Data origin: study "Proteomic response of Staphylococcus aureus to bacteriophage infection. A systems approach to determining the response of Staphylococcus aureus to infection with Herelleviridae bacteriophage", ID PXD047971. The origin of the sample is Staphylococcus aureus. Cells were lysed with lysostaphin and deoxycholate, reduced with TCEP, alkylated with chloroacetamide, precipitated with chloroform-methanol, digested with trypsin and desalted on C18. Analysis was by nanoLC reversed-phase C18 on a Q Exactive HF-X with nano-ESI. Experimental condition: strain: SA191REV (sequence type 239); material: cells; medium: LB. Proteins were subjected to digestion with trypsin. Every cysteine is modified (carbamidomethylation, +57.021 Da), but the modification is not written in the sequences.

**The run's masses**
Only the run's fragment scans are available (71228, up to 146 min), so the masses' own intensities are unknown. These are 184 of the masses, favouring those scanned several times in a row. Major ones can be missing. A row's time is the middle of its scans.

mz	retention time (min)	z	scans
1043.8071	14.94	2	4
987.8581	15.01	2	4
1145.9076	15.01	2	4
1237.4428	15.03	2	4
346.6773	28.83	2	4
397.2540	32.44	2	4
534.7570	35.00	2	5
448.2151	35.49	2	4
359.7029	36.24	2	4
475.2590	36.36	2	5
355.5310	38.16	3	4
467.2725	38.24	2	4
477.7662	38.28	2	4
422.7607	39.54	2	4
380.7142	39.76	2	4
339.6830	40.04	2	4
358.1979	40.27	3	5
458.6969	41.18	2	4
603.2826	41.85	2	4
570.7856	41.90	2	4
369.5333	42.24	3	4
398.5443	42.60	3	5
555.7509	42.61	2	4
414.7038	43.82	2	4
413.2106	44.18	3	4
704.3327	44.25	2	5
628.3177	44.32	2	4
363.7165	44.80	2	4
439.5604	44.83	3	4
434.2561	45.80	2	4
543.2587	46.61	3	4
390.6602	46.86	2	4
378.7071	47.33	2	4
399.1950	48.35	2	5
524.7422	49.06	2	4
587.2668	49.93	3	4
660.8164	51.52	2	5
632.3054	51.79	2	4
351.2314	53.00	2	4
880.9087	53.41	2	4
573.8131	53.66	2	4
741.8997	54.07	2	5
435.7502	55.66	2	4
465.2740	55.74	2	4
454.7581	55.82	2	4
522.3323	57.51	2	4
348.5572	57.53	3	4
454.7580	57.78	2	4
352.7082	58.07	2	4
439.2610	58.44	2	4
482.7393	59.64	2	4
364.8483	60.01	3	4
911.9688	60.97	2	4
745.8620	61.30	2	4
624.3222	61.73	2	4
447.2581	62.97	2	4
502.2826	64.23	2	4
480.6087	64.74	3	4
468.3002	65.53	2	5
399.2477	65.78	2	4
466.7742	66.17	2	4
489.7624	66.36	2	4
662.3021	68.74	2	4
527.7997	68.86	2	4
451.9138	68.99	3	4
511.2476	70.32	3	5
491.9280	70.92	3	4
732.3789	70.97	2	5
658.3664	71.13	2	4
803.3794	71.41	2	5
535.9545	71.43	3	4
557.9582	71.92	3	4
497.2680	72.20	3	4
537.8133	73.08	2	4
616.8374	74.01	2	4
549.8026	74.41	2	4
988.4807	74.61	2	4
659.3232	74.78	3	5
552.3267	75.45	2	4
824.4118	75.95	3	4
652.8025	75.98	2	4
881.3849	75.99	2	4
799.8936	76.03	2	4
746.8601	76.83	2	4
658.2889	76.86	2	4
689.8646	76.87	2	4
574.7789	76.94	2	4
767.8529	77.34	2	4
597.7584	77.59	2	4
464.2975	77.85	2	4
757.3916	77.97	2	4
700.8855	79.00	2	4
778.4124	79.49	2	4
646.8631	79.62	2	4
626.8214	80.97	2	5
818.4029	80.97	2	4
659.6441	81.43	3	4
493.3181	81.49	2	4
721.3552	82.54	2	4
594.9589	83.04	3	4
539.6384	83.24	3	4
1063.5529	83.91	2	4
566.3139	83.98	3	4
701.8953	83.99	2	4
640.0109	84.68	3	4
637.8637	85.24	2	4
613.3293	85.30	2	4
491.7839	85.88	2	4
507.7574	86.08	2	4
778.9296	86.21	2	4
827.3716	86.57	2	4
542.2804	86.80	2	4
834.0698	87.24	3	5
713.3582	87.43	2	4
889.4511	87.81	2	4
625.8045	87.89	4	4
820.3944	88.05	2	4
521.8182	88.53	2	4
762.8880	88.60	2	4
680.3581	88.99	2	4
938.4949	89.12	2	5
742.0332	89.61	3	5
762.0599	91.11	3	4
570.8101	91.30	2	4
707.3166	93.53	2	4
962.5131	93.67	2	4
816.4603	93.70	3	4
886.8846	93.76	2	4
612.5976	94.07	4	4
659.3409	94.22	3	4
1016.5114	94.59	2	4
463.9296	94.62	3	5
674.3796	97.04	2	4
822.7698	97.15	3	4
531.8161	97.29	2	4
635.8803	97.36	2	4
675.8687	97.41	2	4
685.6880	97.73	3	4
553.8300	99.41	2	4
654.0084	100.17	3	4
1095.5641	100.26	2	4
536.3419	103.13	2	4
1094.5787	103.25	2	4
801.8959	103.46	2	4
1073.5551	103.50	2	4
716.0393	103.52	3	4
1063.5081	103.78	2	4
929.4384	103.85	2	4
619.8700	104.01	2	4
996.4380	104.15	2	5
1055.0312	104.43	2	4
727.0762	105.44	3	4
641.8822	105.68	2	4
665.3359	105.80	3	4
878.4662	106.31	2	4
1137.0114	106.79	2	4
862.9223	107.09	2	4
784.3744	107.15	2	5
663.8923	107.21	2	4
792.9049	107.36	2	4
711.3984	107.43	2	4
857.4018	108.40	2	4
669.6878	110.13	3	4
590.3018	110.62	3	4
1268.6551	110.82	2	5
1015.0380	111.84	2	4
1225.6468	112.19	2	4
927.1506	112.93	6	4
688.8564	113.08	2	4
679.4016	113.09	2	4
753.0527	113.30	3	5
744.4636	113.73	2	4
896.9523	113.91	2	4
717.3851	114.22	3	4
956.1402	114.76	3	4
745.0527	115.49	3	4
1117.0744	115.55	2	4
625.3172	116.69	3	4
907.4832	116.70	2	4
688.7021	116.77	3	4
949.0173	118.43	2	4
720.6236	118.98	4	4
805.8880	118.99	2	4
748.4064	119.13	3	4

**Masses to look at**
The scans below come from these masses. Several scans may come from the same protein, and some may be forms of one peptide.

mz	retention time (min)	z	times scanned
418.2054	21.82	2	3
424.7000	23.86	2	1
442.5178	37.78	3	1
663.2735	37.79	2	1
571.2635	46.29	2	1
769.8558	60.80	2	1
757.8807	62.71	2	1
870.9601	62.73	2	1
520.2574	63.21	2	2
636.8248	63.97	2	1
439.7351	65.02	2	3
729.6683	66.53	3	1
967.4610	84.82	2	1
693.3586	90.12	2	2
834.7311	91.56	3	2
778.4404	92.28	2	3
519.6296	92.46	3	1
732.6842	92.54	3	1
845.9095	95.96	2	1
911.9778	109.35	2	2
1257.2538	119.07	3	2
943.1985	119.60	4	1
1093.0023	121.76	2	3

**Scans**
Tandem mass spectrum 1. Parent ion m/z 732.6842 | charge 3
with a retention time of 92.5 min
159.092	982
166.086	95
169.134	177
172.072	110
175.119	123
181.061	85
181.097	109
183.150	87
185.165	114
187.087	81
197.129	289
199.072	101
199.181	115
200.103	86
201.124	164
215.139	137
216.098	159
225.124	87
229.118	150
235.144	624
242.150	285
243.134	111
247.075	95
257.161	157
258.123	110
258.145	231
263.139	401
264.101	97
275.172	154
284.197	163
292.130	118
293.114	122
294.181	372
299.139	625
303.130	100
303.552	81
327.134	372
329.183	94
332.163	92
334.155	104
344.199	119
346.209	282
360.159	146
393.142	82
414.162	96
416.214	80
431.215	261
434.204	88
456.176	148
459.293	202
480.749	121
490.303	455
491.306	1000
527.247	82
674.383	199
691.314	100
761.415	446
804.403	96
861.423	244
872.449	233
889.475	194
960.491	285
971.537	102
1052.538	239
Proposed sequence: VYVGNYDFWYQSSQLAQK
P(correct): 0.99
Protein: ATP-binding cassette domain-containing protein (EIH03_02930, A0AB37XUC6)
Peak assignments: W immonium = 159.092; a2 = 235.144; y7 = 761.415; b2 = 263.139; y5^2 = 294.181; y3 = 346.209; y9 = 1052.538; y8-NH3 = 872.449; y2-NH3 = 258.145; y4 = 459.293; y6 = 674.383; y8 = 889.475; y2-H2O = 257.161; y2 = 275.172; b3-H2O = 344.199; internal QSS = 303.130; y3-NH3 = 329.183; internal YVGN = 434.204; internal NYD = 393.142; internal SSQL = 416.214

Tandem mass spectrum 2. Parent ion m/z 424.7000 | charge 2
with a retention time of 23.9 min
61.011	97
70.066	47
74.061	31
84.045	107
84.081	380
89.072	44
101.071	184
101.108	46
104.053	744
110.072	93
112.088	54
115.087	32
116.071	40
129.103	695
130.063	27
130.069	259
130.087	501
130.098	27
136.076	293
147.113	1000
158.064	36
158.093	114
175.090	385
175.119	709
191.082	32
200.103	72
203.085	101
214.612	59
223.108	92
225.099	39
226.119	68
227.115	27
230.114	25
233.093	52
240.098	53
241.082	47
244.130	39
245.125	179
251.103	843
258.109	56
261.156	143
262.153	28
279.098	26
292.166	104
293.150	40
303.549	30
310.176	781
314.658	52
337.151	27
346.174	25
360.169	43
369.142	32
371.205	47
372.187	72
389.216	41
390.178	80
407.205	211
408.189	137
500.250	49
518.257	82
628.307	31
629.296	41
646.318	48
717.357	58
Proposed sequence: MAQEQNK
P(correct): 0.99
Protein: ATP-binding cassette domain-containing protein (EIH03_02930, A0AB37XUC6)
Peak assignments: y1 = 147.113; M immonium = 104.053; y1-H2O = 129.103; y1-NH3 = 130.087; a2 = 175.090; K-NH3 immonium = 84.081; Q immonium = 101.071; y2 = 261.156; E-H2O immonium = 84.045; b2 = 203.085; y4 = 518.257; y3-NH3 = 372.187; y6 = 717.357; y5-H2O^2 = 314.658; y4-H2O = 500.250; y5 = 646.318; y3-H2O = 371.205; K immonium = 101.108; y3 = 389.216; y5-NH3 = 629.296; y2-NH3 = 244.130; y5-H2O = 628.307

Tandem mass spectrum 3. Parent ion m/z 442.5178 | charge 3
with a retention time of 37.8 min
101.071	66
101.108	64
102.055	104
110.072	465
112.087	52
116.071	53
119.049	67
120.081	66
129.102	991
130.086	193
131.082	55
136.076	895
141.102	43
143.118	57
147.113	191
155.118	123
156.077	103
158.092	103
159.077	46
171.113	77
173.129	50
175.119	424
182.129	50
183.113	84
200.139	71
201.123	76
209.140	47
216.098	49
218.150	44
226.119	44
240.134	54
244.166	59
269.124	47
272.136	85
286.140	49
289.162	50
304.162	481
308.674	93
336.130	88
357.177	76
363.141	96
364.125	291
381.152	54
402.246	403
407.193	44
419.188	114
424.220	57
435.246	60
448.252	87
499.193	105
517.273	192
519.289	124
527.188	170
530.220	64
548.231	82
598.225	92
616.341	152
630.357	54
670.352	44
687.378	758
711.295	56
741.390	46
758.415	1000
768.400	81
Proposed sequence: QDHYAYEDER
P(correct): 0.99
Protein: ATP-binding cassette domain-containing protein (EIH03_02930, A0AB37XUC6)
Peak assignments: Y immonium = 136.076; y2 = 304.162; H immonium = 110.072; y1 = 175.119; b3-NH3 = 364.125; b4-NH3 = 527.188; y3 = 419.188; E immonium = 102.055; y1-NH3 = 158.092; b3-H2O = 363.141; b5-NH3 = 598.225; y4 = 548.231; a1 = 101.071; y4-H2O = 530.220; y5 = 711.295; b3 = 381.152; R-NH3 immonium = 112.087; a2 = 216.098

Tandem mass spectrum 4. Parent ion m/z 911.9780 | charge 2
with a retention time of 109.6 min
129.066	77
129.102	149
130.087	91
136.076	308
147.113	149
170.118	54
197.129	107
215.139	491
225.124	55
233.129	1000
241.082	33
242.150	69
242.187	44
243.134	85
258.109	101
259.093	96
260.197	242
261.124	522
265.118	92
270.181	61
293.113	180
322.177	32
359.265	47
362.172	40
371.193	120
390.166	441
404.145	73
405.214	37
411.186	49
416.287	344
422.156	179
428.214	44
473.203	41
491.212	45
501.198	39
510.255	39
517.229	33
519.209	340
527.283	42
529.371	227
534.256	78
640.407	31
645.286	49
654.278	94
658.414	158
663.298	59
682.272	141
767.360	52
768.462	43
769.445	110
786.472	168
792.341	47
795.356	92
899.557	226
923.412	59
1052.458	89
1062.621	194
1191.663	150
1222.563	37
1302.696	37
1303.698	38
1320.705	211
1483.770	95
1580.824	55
Proposed sequence: EIPYEEYLQEIGVLK
P(correct): 0.99
Protein: ATP-binding cassette domain-containing protein (EIH03_02930, A0AB37XUC6)
Peak assignments: internal PY-CO = 233.129; internal PY = 261.124; a2 = 215.139; internal PYE = 390.166; y4 = 416.287; internal PYEE = 519.209; Y immonium = 136.076; y2 = 260.197; y5 = 529.371; y8 = 899.557; y11 = 1320.705; y9 = 1062.621; internal YE = 293.113; internal YEE = 422.156; y7 = 786.472; y6 = 658.414; y10 = 1191.663; y1 = 147.113; y1-H2O = 129.102; internal PYEEY = 682.272; internal LQE = 371.193; y7-NH3 = 769.445; internal QE = 258.109; internal EE = 259.093; y12 = 1483.770; internal PYEEYL = 795.356; internal YE-CO = 265.118; y1-NH3 = 130.087; b2 = 243.134; internal EYLQ = 534.256; internal YEE-H2O = 404.145; internal LQ = 242.150; internal IGV = 270.181; y13 = 1580.824; b2-H2O = 225.124; y3 = 359.265; y2-H2O = 242.187; internal QEIG = 428.214; y7-H2O = 768.462; y11-H2O+i = 1303.698; internal YLQ = 405.214; y11-H2O = 1302.696; internal EE-H2O = 241.082; b3-H2O = 322.177; y6-H2O = 640.407

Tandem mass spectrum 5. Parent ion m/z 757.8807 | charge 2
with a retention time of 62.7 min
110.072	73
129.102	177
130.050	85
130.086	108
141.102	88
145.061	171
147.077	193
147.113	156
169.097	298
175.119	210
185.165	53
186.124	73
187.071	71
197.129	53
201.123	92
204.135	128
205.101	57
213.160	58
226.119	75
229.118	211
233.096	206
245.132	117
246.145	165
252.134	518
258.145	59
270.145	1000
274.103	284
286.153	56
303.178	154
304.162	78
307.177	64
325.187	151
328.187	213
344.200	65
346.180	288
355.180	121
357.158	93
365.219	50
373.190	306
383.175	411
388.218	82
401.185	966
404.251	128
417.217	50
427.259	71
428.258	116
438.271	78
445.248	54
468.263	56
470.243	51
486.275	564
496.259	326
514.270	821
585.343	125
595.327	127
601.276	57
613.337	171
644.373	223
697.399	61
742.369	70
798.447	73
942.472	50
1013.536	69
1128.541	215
Proposed sequence: SGELDSQTGHVSLGK
P(correct): 0.90
Protein: ATP-binding cassette domain-containing protein (EIH03_02930, A0AB37XUC6)
Peak assignments: b3 = 274.103; y1-H2O = 129.102; b2 = 145.061; y1 = 147.113; y4 = 404.251; y2 = 204.135; y1-NH3 = 130.086; y2-H2O = 186.124; H immonium = 110.072; y8 = 798.447; y10 = 1013.536; y7 = 697.399

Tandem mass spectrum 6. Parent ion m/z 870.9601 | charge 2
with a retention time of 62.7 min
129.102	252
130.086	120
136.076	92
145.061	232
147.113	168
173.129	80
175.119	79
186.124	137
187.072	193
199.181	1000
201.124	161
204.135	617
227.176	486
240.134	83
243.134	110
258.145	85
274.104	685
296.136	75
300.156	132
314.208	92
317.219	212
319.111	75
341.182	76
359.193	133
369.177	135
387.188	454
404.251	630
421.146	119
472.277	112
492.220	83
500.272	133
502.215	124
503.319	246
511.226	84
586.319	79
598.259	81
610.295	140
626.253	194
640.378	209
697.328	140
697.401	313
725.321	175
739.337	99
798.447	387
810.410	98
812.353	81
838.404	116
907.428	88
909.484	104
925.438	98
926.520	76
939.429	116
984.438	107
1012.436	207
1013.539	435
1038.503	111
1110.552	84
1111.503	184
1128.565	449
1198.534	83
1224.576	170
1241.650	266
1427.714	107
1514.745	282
Compared with scan 5, the neutral mass is about 226.16 Da heavier. Recurring here: that scan's y1, y2, y4, y7, y8 and y10. Shifted by that mass: scan 5's b3 to 500.272 (b5 here).
Proposed sequence: ILSGELDSQTGHVSLGK
P(correct): 0.99
Protein: ATP-binding cassette domain-containing protein (EIH03_02930, A0AB37XUC6)
Peak assignments: a2 = 199.181; internal SGE = 274.104; y4 = 404.251; y2 = 204.135; b2 = 227.176; internal LSGE = 387.188; y11 = 1128.565; y10 = 1013.539; y8 = 798.447; y7 = 697.401; y15 = 1514.745; y12 = 1241.650; y1-H2O = 129.102; y5 = 503.319; internal SG = 145.061; y3 = 317.219; y6 = 640.378; internal GE = 187.072; y1 = 147.113; internal LS = 201.124; y2-H2O = 186.124; b5 = 500.272; internal GEL = 300.156; y1-NH3 = 130.086; a5 = 472.277; internal EL = 243.134; y14 = 1427.714; y9-NH3 = 909.484; b3 = 314.208; internal LSG = 258.145; y11-H2O = 1110.552; internal LSG-H2O = 240.134; internal LS-CO = 173.129; internal TGH = 296.136

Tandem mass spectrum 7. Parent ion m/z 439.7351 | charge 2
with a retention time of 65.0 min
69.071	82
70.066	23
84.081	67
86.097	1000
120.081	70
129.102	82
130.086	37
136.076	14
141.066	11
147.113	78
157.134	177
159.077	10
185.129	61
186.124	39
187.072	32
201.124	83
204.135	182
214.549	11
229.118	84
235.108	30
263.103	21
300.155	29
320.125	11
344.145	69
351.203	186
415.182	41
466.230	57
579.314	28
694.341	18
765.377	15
Proposed sequence: IADLDFGK
P(correct): 0.99
Protein: ATP-binding cassette domain-containing protein (EIH03_02930, A0AB37XUC6)
Peak assignments: L/I immonium = 86.097; y3 = 351.203; y2 = 204.135; a2 = 157.134; internal DL = 229.118; internal DL-CO = 201.124; y1-H2O = 129.102; y1 = 147.113; F immonium = 120.081; internal DLD = 344.145; K-NH3 immonium = 84.081; b2 = 185.129; y4 = 466.230; internal ADLD = 415.182; y2-H2O = 186.124; y1-NH3 = 130.086; internal AD = 187.072; internal DF-CO = 235.108; b3 = 300.155; y5 = 579.314; internal DF = 263.103; y6 = 694.341; y7 = 765.377; internal DFG = 320.125; internal AD-CO = 159.077

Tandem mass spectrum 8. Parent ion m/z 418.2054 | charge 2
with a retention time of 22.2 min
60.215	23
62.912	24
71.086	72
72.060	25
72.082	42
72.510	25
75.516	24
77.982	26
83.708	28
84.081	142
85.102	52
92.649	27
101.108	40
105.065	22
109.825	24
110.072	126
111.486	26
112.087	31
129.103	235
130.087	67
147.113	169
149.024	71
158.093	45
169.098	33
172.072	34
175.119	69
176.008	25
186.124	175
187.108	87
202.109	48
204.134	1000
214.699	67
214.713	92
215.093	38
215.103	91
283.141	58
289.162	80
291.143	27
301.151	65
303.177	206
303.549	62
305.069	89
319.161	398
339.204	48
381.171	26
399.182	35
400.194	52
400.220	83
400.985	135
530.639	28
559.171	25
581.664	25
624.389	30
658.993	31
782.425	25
Proposed sequence: not identified

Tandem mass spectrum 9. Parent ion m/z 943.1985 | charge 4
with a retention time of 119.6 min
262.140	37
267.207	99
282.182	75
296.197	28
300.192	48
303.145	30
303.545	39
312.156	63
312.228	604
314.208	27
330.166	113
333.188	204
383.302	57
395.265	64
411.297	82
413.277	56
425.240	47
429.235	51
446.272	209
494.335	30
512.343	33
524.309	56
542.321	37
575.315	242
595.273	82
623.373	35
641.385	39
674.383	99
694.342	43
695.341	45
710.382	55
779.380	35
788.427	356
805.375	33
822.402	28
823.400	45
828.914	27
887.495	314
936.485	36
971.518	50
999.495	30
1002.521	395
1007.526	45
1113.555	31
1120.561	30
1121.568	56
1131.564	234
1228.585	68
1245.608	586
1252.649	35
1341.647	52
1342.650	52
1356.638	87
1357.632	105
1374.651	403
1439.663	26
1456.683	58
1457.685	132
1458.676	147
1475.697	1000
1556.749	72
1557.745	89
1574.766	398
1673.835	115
Proposed sequence: AAELEGEFAEMNGWNAEADAANLLSGLGIDPTLHDK
P(correct): 0.60
Protein: ATP-binding cassette domain-containing protein (EIH03_02930, A0AB37XUC6), if the peptide is right
Peak assignments: y15-NH3^2 = 788.427; y6 = 710.382; y2 = 262.140; y12 = 1252.649
Another precursor seems to contribute: VLVVTENEDVNVELSAR (2+), giving b3 = 312.228; y3 = 333.188; b4 = 411.297; y4 = 446.272; b5 = 512.343; y5 = 575.315; b6 = 641.385; y6 = 674.383; y8 = 887.495; b9 = 999.495; y9 = 1002.521; y10 = 1131.564; y11 = 1245.608; y12 = 1374.651; y13 = 1475.697; y14 = 1574.766; y15 = 1673.835

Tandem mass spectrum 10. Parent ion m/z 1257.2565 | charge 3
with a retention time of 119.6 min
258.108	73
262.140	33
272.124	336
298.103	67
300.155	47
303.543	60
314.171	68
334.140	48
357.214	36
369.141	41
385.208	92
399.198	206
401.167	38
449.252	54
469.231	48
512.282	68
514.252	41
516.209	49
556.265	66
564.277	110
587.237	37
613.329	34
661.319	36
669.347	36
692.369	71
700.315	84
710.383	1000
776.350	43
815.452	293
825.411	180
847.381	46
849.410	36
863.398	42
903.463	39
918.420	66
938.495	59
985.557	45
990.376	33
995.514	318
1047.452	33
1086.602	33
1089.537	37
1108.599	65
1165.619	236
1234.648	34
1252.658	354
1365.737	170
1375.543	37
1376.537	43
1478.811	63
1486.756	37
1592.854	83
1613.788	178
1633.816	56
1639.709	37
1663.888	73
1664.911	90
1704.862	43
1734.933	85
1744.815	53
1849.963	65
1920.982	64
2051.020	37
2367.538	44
Proposed sequence: AAELEGEFAEMNGWNAEADAANLLSGLGIDPTLHDK
P(correct): 0.99
Protein: ATP-binding cassette domain-containing protein (EIH03_02930, A0AB37XUC6)
Peak assignments: y6 = 710.383; y12 = 1252.658; b3 = 272.124; y9 = 995.514; y11 = 1165.619; y3 = 399.198; y7 = 825.411; y13 = 1365.737; internal PTLHD = 564.277; b4 = 385.208; y17 = 1734.933; b7 = 700.315; y15 = 1592.854; y16 = 1663.888; internal ADA = 258.108; y6-H2O = 692.369; internal AEL = 314.171; y4 = 512.282; b9 = 918.420; y10 = 1108.599; y18 = 1849.963; y19 = 1920.982; y14 = 1478.811; y8 = 938.495; internal PTLH = 449.252; internal GEF = 334.140; internal LEG = 300.155; b8 = 847.381; b5 = 514.252; a4 = 357.214; y12-H2O = 1234.648; y5 = 613.329; y2 = 262.140; b10 = 1047.452

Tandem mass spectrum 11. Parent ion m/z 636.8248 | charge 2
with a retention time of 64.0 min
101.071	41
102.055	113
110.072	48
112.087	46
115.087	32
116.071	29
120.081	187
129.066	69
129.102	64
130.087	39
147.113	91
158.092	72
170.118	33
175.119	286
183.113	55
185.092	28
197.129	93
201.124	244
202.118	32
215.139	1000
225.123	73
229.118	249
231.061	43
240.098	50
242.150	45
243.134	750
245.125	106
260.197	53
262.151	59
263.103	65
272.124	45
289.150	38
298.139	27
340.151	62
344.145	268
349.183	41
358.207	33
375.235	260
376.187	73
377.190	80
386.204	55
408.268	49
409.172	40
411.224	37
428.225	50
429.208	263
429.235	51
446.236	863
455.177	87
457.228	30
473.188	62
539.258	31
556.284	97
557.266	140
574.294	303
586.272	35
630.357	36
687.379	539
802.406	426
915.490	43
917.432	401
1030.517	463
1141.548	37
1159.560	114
Proposed sequence: IELDDIQPSSR
P(correct): 0.99
Protein: ATP-binding cassette domain-containing protein (EIH03_02930, A0AB37XUC6)
Peak assignments: a2 = 215.139; y4 = 446.236; b2 = 243.134; y6 = 687.379; y9 = 1030.517; y7 = 802.406; y8 = 917.432; y5 = 574.294; y1 = 175.119; internal LDD = 344.145; y4-NH3 = 429.208; internal LD = 229.118; internal LD-CO = 201.124; y5-NH3 = 557.266; y10 = 1159.560; E immonium = 102.055; y2-NH3 = 245.125; y5-H2O = 556.284; b2-H2O = 225.123; y1-NH3 = 158.092; internal ELDD = 473.188; y2 = 262.151; y4-H2O = 428.225; R-NH3 immonium = 112.087; internal PSS = 272.124; internal IQ = 242.150; internal DD = 231.061; y3 = 349.183; Q immonium = 101.071; y10-H2O = 1141.548; b5 = 586.272; internal LDDI = 457.228; internal PS = 185.092

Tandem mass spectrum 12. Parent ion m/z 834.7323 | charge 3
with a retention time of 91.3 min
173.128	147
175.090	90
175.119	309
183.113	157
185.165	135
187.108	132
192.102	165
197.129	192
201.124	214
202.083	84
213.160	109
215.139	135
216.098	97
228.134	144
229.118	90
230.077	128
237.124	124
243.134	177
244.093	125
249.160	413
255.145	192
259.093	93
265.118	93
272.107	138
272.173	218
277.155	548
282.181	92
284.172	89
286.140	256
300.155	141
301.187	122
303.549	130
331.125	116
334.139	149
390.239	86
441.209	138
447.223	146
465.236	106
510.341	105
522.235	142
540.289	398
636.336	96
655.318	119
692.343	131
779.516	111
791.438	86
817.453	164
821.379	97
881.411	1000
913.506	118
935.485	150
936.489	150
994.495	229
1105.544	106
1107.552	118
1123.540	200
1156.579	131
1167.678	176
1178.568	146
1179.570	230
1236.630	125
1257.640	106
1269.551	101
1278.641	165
Proposed sequence: no confident match
Some peaks fit a peptide that may have been co-isolated: YTNDLGTEIEEIEIPEDHLDR (3+), giving y1 = 175.119; b2 = 265.118; y4 = 540.289; y5 = 655.318; y7 = 881.411; y8 = 994.495; y9 = 1123.540; y10 = 1236.630

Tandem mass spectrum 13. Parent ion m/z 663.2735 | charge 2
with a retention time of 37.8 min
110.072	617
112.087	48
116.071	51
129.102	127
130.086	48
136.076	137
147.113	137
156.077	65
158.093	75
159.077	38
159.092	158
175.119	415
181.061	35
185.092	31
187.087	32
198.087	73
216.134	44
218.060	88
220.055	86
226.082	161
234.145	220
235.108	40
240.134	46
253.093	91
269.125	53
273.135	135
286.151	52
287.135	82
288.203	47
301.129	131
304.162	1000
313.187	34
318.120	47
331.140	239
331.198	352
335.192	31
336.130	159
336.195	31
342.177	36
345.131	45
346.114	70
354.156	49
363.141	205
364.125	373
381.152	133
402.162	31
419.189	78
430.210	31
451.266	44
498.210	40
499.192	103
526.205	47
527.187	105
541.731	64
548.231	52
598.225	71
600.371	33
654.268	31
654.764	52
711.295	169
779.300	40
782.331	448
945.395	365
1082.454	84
The same neutral mass as scan 3, at another charge and at about the same time. Shared peaks include that scan's b3, y1, y2, y3, y4 and y5.
Proposed sequence: QDHYAYEDER
P(correct): 0.99
Protein: ATP-binding cassette domain-containing protein (EIH03_02930, A0AB37XUC6)
Peak assignments: y2 = 304.162; H immonium = 110.072; y6 = 782.331; y1 = 175.119; b3-NH3 = 364.125; y7 = 945.395; b3-H2O = 363.141; y5 = 711.295; b2-H2O = 226.082; Y immonium = 136.076; internal HY-CO = 273.135; b3 = 381.152; internal HY = 301.129; b4-NH3 = 527.187; internal DH = 253.093; y8 = 1082.454; y2-NH3 = 287.135; y3 = 419.189; y1-NH3 = 158.093; b5-NH3 = 598.225; y8^2 = 541.731; precursor-NH3^2 = 654.764; y4 = 548.231; y2-H2O = 286.151; R-NH3 immonium = 112.087; b4-H2O = 526.205; internal YA = 235.108; precursor-H2O^2 = 654.268; y3-NH3 = 402.162

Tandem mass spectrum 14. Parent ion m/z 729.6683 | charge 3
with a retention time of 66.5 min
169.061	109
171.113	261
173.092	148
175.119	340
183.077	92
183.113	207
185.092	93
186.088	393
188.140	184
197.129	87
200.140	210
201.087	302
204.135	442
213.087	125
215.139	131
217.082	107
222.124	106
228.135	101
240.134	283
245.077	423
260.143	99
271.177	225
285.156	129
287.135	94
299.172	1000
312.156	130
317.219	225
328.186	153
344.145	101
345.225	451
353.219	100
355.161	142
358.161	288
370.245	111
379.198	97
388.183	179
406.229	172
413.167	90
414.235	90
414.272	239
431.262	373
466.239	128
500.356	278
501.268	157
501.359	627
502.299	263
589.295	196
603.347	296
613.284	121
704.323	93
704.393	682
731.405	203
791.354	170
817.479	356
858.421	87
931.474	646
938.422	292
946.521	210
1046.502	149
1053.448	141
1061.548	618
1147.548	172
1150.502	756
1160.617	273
Proposed sequence: EKDEIYMKPDFSDEDGIR
P(correct): 0.90
Protein: ATP-binding cassette domain-containing protein (EIH03_02930, A0AB37XUC6)
Peak assignments: y10 = 1150.502; y3 = 345.225; y1 = 175.119; y8 = 938.422; internal DEI = 358.161; b2-H2O = 240.134; y2-NH3 = 271.177; y5 = 589.295; y7 = 791.354; b3-H2O = 355.161; y9 = 1053.448; y6 = 704.323
Another precursor seems to contribute: LGQVDEITTANIGK (2+), giving b2 = 171.113; y2 = 204.135; b3 = 299.172; y3 = 317.219; y4 = 431.262; y5 = 502.299; y6 = 603.347; y7 = 704.393; y8 = 817.479; y9 = 946.521; y10 = 1061.548; y11 = 1160.617

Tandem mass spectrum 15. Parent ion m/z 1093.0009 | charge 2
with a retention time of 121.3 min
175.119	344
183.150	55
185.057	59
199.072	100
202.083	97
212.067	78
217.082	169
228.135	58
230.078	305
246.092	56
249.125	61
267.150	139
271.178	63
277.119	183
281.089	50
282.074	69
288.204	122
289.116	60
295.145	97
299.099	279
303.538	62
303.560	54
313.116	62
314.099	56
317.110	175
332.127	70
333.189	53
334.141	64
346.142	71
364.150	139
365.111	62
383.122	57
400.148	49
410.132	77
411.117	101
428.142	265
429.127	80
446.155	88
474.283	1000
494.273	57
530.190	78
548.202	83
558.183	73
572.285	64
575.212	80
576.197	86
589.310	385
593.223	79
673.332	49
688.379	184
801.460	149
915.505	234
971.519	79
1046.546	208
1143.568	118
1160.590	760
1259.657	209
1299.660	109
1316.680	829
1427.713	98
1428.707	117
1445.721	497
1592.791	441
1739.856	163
Proposed sequence: DNSEFFEGVNMNLVDWLR
P(correct): 0.99
Protein: ATP-binding cassette domain-containing protein (EIH03_02930, A0AB37XUC6)
Peak assignments: y3 = 474.283; y11 = 1316.680; y9 = 1160.590; y12 = 1445.721; y13 = 1592.791; y4 = 589.310; y1 = 175.119; b2 = 230.078; b3-H2O = 299.099; b4-H2O = 428.142; y7 = 915.505; y10 = 1259.657; y8 = 1046.546; y5 = 688.379; internal EF = 277.119; b3 = 317.110; internal SE = 217.082; y14 = 1739.856; y6 = 801.460; internal FF-CO = 267.150; internal SEF = 364.150; y2 = 288.204; y9-NH3 = 1143.568; y12-NH3 = 1428.707; y11-NH3 = 1299.660; internal SE-H2O = 199.072; y12-H2O = 1427.713; a2 = 202.083; internal FF = 295.145; b4 = 446.155; b5-NH3 = 576.197; b5-H2O = 575.212; b4-NH3 = 429.127; b5 = 593.223; b2-H2O = 212.067; internal SEF-H2O = 346.142; internal FEG = 334.141; y4-NH3 = 572.285; y2-NH3 = 271.178; internal EF-CO = 249.125; a3 = 289.116; internal NL = 228.135; internal NM = 246.092

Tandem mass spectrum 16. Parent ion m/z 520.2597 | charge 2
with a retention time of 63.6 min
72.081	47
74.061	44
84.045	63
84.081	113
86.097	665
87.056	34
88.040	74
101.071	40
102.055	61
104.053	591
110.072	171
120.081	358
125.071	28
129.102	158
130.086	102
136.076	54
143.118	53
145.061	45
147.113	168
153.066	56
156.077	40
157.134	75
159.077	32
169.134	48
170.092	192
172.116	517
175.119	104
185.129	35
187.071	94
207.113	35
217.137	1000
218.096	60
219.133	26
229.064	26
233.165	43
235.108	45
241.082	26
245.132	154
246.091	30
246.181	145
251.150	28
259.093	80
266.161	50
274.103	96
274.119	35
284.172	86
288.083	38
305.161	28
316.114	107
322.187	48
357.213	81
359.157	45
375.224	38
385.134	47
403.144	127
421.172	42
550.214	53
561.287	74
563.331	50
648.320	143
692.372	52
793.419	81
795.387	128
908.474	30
Proposed sequence: MLFSGEEVK
P(correct): 0.99
Protein: ATP-binding cassette domain-containing protein (EIH03_02930, A0AB37XUC6)
Peak assignments: a2 = 217.137; L/I immonium = 86.097; M immonium = 104.053; F immonium = 120.081; y1 = 147.113; y1-H2O = 129.102; b2 = 245.132; y2 = 246.181; y6 = 648.320; y7 = 795.387; internal SGEE = 403.144; K-NH3 immonium = 84.081; internal GEE = 316.114; y1-NH3 = 130.086; internal SGE = 274.103; internal GE = 187.071; y3-H2O = 357.213; internal EE = 259.093; y5 = 561.287; E-H2O immonium = 84.045; E immonium = 102.055; V immonium = 72.081; internal SG = 145.061; internal FS = 235.108; internal FSGE = 421.172; y3 = 375.224; internal FS-CO = 207.113; internal GE-CO = 159.077; y8 = 908.474; internal EE-H2O = 241.082

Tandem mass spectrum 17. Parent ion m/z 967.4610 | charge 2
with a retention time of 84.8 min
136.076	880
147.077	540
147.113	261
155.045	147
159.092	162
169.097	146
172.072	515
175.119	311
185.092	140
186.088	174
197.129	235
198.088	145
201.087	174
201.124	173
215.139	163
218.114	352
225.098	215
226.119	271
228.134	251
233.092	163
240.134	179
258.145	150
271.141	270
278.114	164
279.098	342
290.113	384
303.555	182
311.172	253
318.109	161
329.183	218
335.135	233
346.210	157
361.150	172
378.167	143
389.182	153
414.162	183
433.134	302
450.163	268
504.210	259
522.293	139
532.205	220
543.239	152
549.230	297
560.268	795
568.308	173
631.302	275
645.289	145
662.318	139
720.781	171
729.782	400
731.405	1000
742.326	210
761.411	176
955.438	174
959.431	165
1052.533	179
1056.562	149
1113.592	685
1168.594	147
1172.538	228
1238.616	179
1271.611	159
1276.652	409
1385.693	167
Against scan 1, this peptide measures about 262.12 Da lighter. The peaks in common include scan 1's y3, y7 and y9.
Proposed sequence: VGNYDFWYQSSQLAQK
P(correct): 0.85
Protein: ATP-binding cassette domain-containing protein (EIH03_02930, A0AB37XUC6)
Peak assignments: Y immonium = 136.076; b5 = 549.230; b3 = 271.141; internal GNYD = 450.163; y1 = 147.113; internal GNY = 335.135; b5-NH3 = 532.205; y3-NH3 = 329.183; y10 = 1238.616; y9 = 1052.533; y7 = 761.411; y11 = 1385.693; W immonium = 159.092; y3 = 346.210; y2-NH3 = 258.145

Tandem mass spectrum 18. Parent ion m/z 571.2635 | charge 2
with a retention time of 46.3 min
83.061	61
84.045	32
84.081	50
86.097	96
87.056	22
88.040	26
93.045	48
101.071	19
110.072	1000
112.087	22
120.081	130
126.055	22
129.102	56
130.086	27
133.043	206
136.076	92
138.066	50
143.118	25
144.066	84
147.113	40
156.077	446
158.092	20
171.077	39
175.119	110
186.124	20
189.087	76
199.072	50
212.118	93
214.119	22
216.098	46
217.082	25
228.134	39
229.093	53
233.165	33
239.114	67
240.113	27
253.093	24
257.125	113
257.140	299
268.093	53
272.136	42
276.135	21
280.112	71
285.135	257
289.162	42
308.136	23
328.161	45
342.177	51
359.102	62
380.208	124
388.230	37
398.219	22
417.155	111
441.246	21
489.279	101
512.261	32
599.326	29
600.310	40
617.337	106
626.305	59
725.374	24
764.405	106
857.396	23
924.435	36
Proposed sequence: HFLNNVCTH
P(correct): 0.95
Protein: ATP-binding cassette domain-containing protein (EIH03_02930, A0AB37XUC6)
Peak assignments: H immonium = 110.072; y1 = 156.077; a2 = 257.140; b2 = 285.135; C(cam) immonium = 133.043; F immonium = 120.081; b3-H2O = 380.208; y2 = 257.125; y3 = 417.155; L/I immonium = 86.097; y2-H2O = 239.114; b5 = 626.305; internal NN = 229.093; internal LNN = 342.177; y1-H2O = 138.066; internal NNV = 328.161; internal LN = 228.134; b4 = 512.261; b6 = 725.374; y7 = 857.396; internal NV = 214.119; b3 = 398.219; N immonium = 87.056; internal LNNV = 441.246; internal NV-CO = 186.124
Another precursor seems to contribute: DTCFQTVNR (2+), giving y1 = 175.119; b2 = 217.082; y2 = 289.162; y3 = 388.230; y4 = 489.279; y5 = 617.337; y6 = 764.405; y7 = 924.435

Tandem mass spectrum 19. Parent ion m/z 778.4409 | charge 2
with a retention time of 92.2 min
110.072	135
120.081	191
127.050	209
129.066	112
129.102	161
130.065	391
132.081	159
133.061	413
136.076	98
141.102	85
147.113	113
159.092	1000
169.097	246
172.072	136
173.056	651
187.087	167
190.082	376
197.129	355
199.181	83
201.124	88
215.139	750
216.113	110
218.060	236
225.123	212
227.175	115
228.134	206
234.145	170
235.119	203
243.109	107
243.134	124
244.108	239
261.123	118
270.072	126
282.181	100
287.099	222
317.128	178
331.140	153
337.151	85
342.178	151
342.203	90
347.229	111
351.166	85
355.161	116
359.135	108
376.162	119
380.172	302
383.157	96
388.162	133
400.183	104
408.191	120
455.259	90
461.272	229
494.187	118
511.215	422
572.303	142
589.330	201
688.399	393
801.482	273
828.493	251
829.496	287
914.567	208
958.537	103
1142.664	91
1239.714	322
Proposed sequence: EIGNDLLIVQNLSK
P(correct): 0.99
Protein: ATP-binding cassette domain-containing protein (EIH03_02930, A0AB37XUC6)
Peak assignments: a2 = 215.139; b5-H2O = 511.215; y6 = 688.399; y7 = 801.482; y4 = 461.272; internal GND = 287.099; b2-H2O = 225.123; y8 = 914.567; y5 = 589.330; y2 = 234.145; y1-H2O = 129.102; internal VQN = 342.178; y5-NH3 = 572.303; b2 = 243.134; y1 = 147.113; y3 = 347.229; internal IGND = 400.183; internal DLL = 342.203; internal IVQN = 455.259

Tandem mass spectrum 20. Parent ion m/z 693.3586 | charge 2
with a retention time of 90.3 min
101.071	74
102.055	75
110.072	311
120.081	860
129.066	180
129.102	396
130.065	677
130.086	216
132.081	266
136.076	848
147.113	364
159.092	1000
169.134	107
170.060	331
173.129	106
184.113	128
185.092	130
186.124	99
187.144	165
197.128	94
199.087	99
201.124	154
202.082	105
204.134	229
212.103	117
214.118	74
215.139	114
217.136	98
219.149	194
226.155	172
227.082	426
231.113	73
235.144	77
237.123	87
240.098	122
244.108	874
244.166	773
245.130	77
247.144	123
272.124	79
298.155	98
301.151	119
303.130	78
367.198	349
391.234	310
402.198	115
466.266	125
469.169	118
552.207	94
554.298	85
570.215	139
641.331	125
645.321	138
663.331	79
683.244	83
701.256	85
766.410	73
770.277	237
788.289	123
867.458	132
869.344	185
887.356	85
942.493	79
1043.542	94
Proposed sequence: WGVTTSLSYFPK
P(correct): 0.99
Protein: ATP-binding cassette domain-containing protein (EIH03_02930, A0AB37XUC6)
Peak assignments: W immonium = 159.092; b2 = 244.108; F immonium = 120.081; Y immonium = 136.076; y2 = 244.166; y1-H2O = 129.102; y1 = 147.113; y3 = 391.234; y1-NH3 = 130.086; y2-H2O = 226.155; internal VT = 201.124; y5 = 641.331; internal VT-CO = 173.129; y9 = 1043.542; y4 = 554.298; y8 = 942.493; internal FP = 245.130
Another precursor seems to contribute: DSEHTMSVLTITSNVVYGK (3+), giving y2 = 204.134; y3 = 367.198; y4 = 466.266; b4 = 469.169; b5 = 570.215; b6 = 701.256; y7 = 766.410; b7 = 788.289; y8 = 867.458; b8 = 887.356

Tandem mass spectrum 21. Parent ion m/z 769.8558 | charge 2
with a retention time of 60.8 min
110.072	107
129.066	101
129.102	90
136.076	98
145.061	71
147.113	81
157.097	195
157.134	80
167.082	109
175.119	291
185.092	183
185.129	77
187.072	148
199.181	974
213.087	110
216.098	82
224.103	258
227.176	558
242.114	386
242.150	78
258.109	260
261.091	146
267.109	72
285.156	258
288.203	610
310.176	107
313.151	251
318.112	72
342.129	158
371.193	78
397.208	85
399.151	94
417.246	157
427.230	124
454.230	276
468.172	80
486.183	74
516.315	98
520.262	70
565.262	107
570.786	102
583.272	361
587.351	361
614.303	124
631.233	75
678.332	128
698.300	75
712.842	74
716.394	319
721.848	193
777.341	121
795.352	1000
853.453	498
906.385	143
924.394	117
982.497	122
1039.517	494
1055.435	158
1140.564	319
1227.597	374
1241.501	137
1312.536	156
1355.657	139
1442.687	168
Proposed sequence: ILAGEMEPDEGSYK
P(correct): 0.99
Protein: a variant or close relative of ATP-binding cassette domain-containing protein (EIH03_02930, A0AB37XUC6)
Peak assignments: y7 = 795.352; a2 = 199.181; b2 = 227.176; y5 = 583.272; y4 = 454.230; internal AGE = 258.109; internal EPD = 342.129; y9 = 1055.435; y12 = 1312.536; y8-H2O = 906.385; y11 = 1241.501; y7-H2O = 777.341; y8 = 924.394; y2 = 310.176; y5-H2O = 565.262; Y immonium = 136.076; internal PDEG = 399.151; y1-H2O = 129.102; y3 = 397.208; y1 = 147.113; internal LAGE = 371.193; internal LAG = 242.150; y6 = 698.300; internal PDEGS = 486.183; internal GEM = 318.112

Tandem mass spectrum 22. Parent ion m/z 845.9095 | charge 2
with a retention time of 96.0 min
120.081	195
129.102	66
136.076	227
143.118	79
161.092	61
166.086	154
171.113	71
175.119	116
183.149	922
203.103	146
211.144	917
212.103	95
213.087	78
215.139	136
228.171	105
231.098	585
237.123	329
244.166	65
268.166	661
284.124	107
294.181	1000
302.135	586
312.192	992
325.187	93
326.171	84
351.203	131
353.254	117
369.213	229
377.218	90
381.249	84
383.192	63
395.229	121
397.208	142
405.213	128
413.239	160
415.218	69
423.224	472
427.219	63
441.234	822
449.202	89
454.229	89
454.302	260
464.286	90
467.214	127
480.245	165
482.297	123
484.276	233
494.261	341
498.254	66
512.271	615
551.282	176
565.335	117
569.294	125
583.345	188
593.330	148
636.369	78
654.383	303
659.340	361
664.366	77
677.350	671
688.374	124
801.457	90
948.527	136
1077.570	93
Proposed sequence: TSYDFEFINTIANR
P(correct): 0.75
Protein: ATP-binding cassette domain-containing protein (EIH03_02930, A0AB37XUC6), if the peptide is right
Peak assignments: Y immonium = 136.076; F immonium = 120.081; y8 = 948.527; y6 = 688.374; y1 = 175.119; y9 = 1077.570; y7 = 801.457; a2 = 161.092

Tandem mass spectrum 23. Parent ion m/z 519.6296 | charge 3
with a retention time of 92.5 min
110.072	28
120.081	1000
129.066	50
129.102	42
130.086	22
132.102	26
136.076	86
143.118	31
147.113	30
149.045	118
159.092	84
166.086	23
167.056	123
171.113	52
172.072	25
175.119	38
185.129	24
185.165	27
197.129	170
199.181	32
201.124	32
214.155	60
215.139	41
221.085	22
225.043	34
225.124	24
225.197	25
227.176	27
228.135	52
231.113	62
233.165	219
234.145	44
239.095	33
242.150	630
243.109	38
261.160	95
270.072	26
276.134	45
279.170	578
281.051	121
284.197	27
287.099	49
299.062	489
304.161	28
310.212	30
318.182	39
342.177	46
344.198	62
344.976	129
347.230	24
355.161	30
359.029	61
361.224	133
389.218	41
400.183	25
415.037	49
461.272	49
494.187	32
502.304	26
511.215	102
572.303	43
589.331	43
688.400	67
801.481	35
Proposed sequence: EIGNDLLIVQNLSK with an M+1 precursor
P(correct): 0.90
Protein: ATP-binding cassette domain-containing protein (EIH03_02930, A0AB37XUC6)
Peak assignments: b5-H2O = 511.215; y6 = 688.400; y4 = 461.272; y2 = 234.145; y5 = 589.331; y5-NH3 = 572.303; y1-H2O = 129.102; a2 = 215.139; y7 = 801.481; y1 = 147.113; b2-H2O = 225.124; y3 = 347.230; y1-NH3 = 130.086

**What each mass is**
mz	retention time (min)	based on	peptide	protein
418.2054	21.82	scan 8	no label	-
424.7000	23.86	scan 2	MAQEQNK	ATP-binding cassette domain-containing protein (A0AB37XUC6)
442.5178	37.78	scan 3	QDHYAYEDER	ATP-binding cassette domain-containing protein (A0AB37XUC6)
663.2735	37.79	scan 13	QDHYAYEDER	ATP-binding cassette domain-containing protein (A0AB37XUC6)
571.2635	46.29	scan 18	HFLNNVCTH	ATP-binding cassette domain-containing protein (A0AB37XUC6)
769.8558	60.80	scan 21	ILAGEMEPDEGSYK	a variant or close relative of ATP-binding cassette domain-containing protein (A0AB37XUC6)
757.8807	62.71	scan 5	SGELDSQTGHVSLGK	ATP-binding cassette domain-containing protein (A0AB37XUC6)
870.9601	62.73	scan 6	ILSGELDSQTGHVSLGK	ATP-binding cassette domain-containing protein (A0AB37XUC6)
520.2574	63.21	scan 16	MLFSGEEVK	ATP-binding cassette domain-containing protein (A0AB37XUC6)
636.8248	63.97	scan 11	IELDDIQPSSR	ATP-binding cassette domain-containing protein (A0AB37XUC6)
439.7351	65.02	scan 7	IADLDFGK	ATP-binding cassette domain-containing protein (A0AB37XUC6)
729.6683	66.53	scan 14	EKDEIYMKPDFSDEDGIR	ATP-binding cassette domain-containing protein (A0AB37XUC6)
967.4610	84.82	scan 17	VGNYDFWYQSSQLAQK	ATP-binding cassette domain-containing protein (A0AB37XUC6)
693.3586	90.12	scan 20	WGVTTSLSYFPK	ATP-binding cassette domain-containing protein (A0AB37XUC6)
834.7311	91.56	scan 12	no label	-
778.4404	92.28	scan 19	EIGNDLLIVQNLSK	ATP-binding cassette domain-containing protein (A0AB37XUC6)
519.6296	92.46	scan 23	EIGNDLLIVQNLSK with an M+1 precursor	ATP-binding cassette domain-containing protein (A0AB37XUC6)
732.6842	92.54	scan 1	VYVGNYDFWYQSSQLAQK	ATP-binding cassette domain-containing protein (A0AB37XUC6)
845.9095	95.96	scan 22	TSYDFEFINTIANR (uncertain)	ATP-binding cassette domain-containing protein (A0AB37XUC6), if the peptide is right
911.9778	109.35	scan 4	EIPYEEYLQEIGVLK	ATP-binding cassette domain-containing protein (A0AB37XUC6)
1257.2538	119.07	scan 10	AAELEGEFAEMNGWNAEADAANLLSGLGIDPTLHDK	ATP-binding cassette domain-containing protein (A0AB37XUC6)
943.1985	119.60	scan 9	AAELEGEFAEMNGWNAEADAANLLSGLGIDPTLHDK (uncertain)	ATP-binding cassette domain-containing protein (A0AB37XUC6), if the peptide is right
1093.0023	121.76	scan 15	DNSEFFEGVNMNLVDWLR	ATP-binding cassette domain-containing protein (A0AB37XUC6)

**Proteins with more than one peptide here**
- Scans 1, 2, 3, 4, 5, 6, 7, 10, 11, 13, 14, 15, 16, 17, 18, 19, 20, 21 and 23: 17 peptides of ATP-binding cassette domain-containing protein (EIH03_02930, A0AB37XUC6) or of its close relatives. Scans 9 and 22 may belong here too.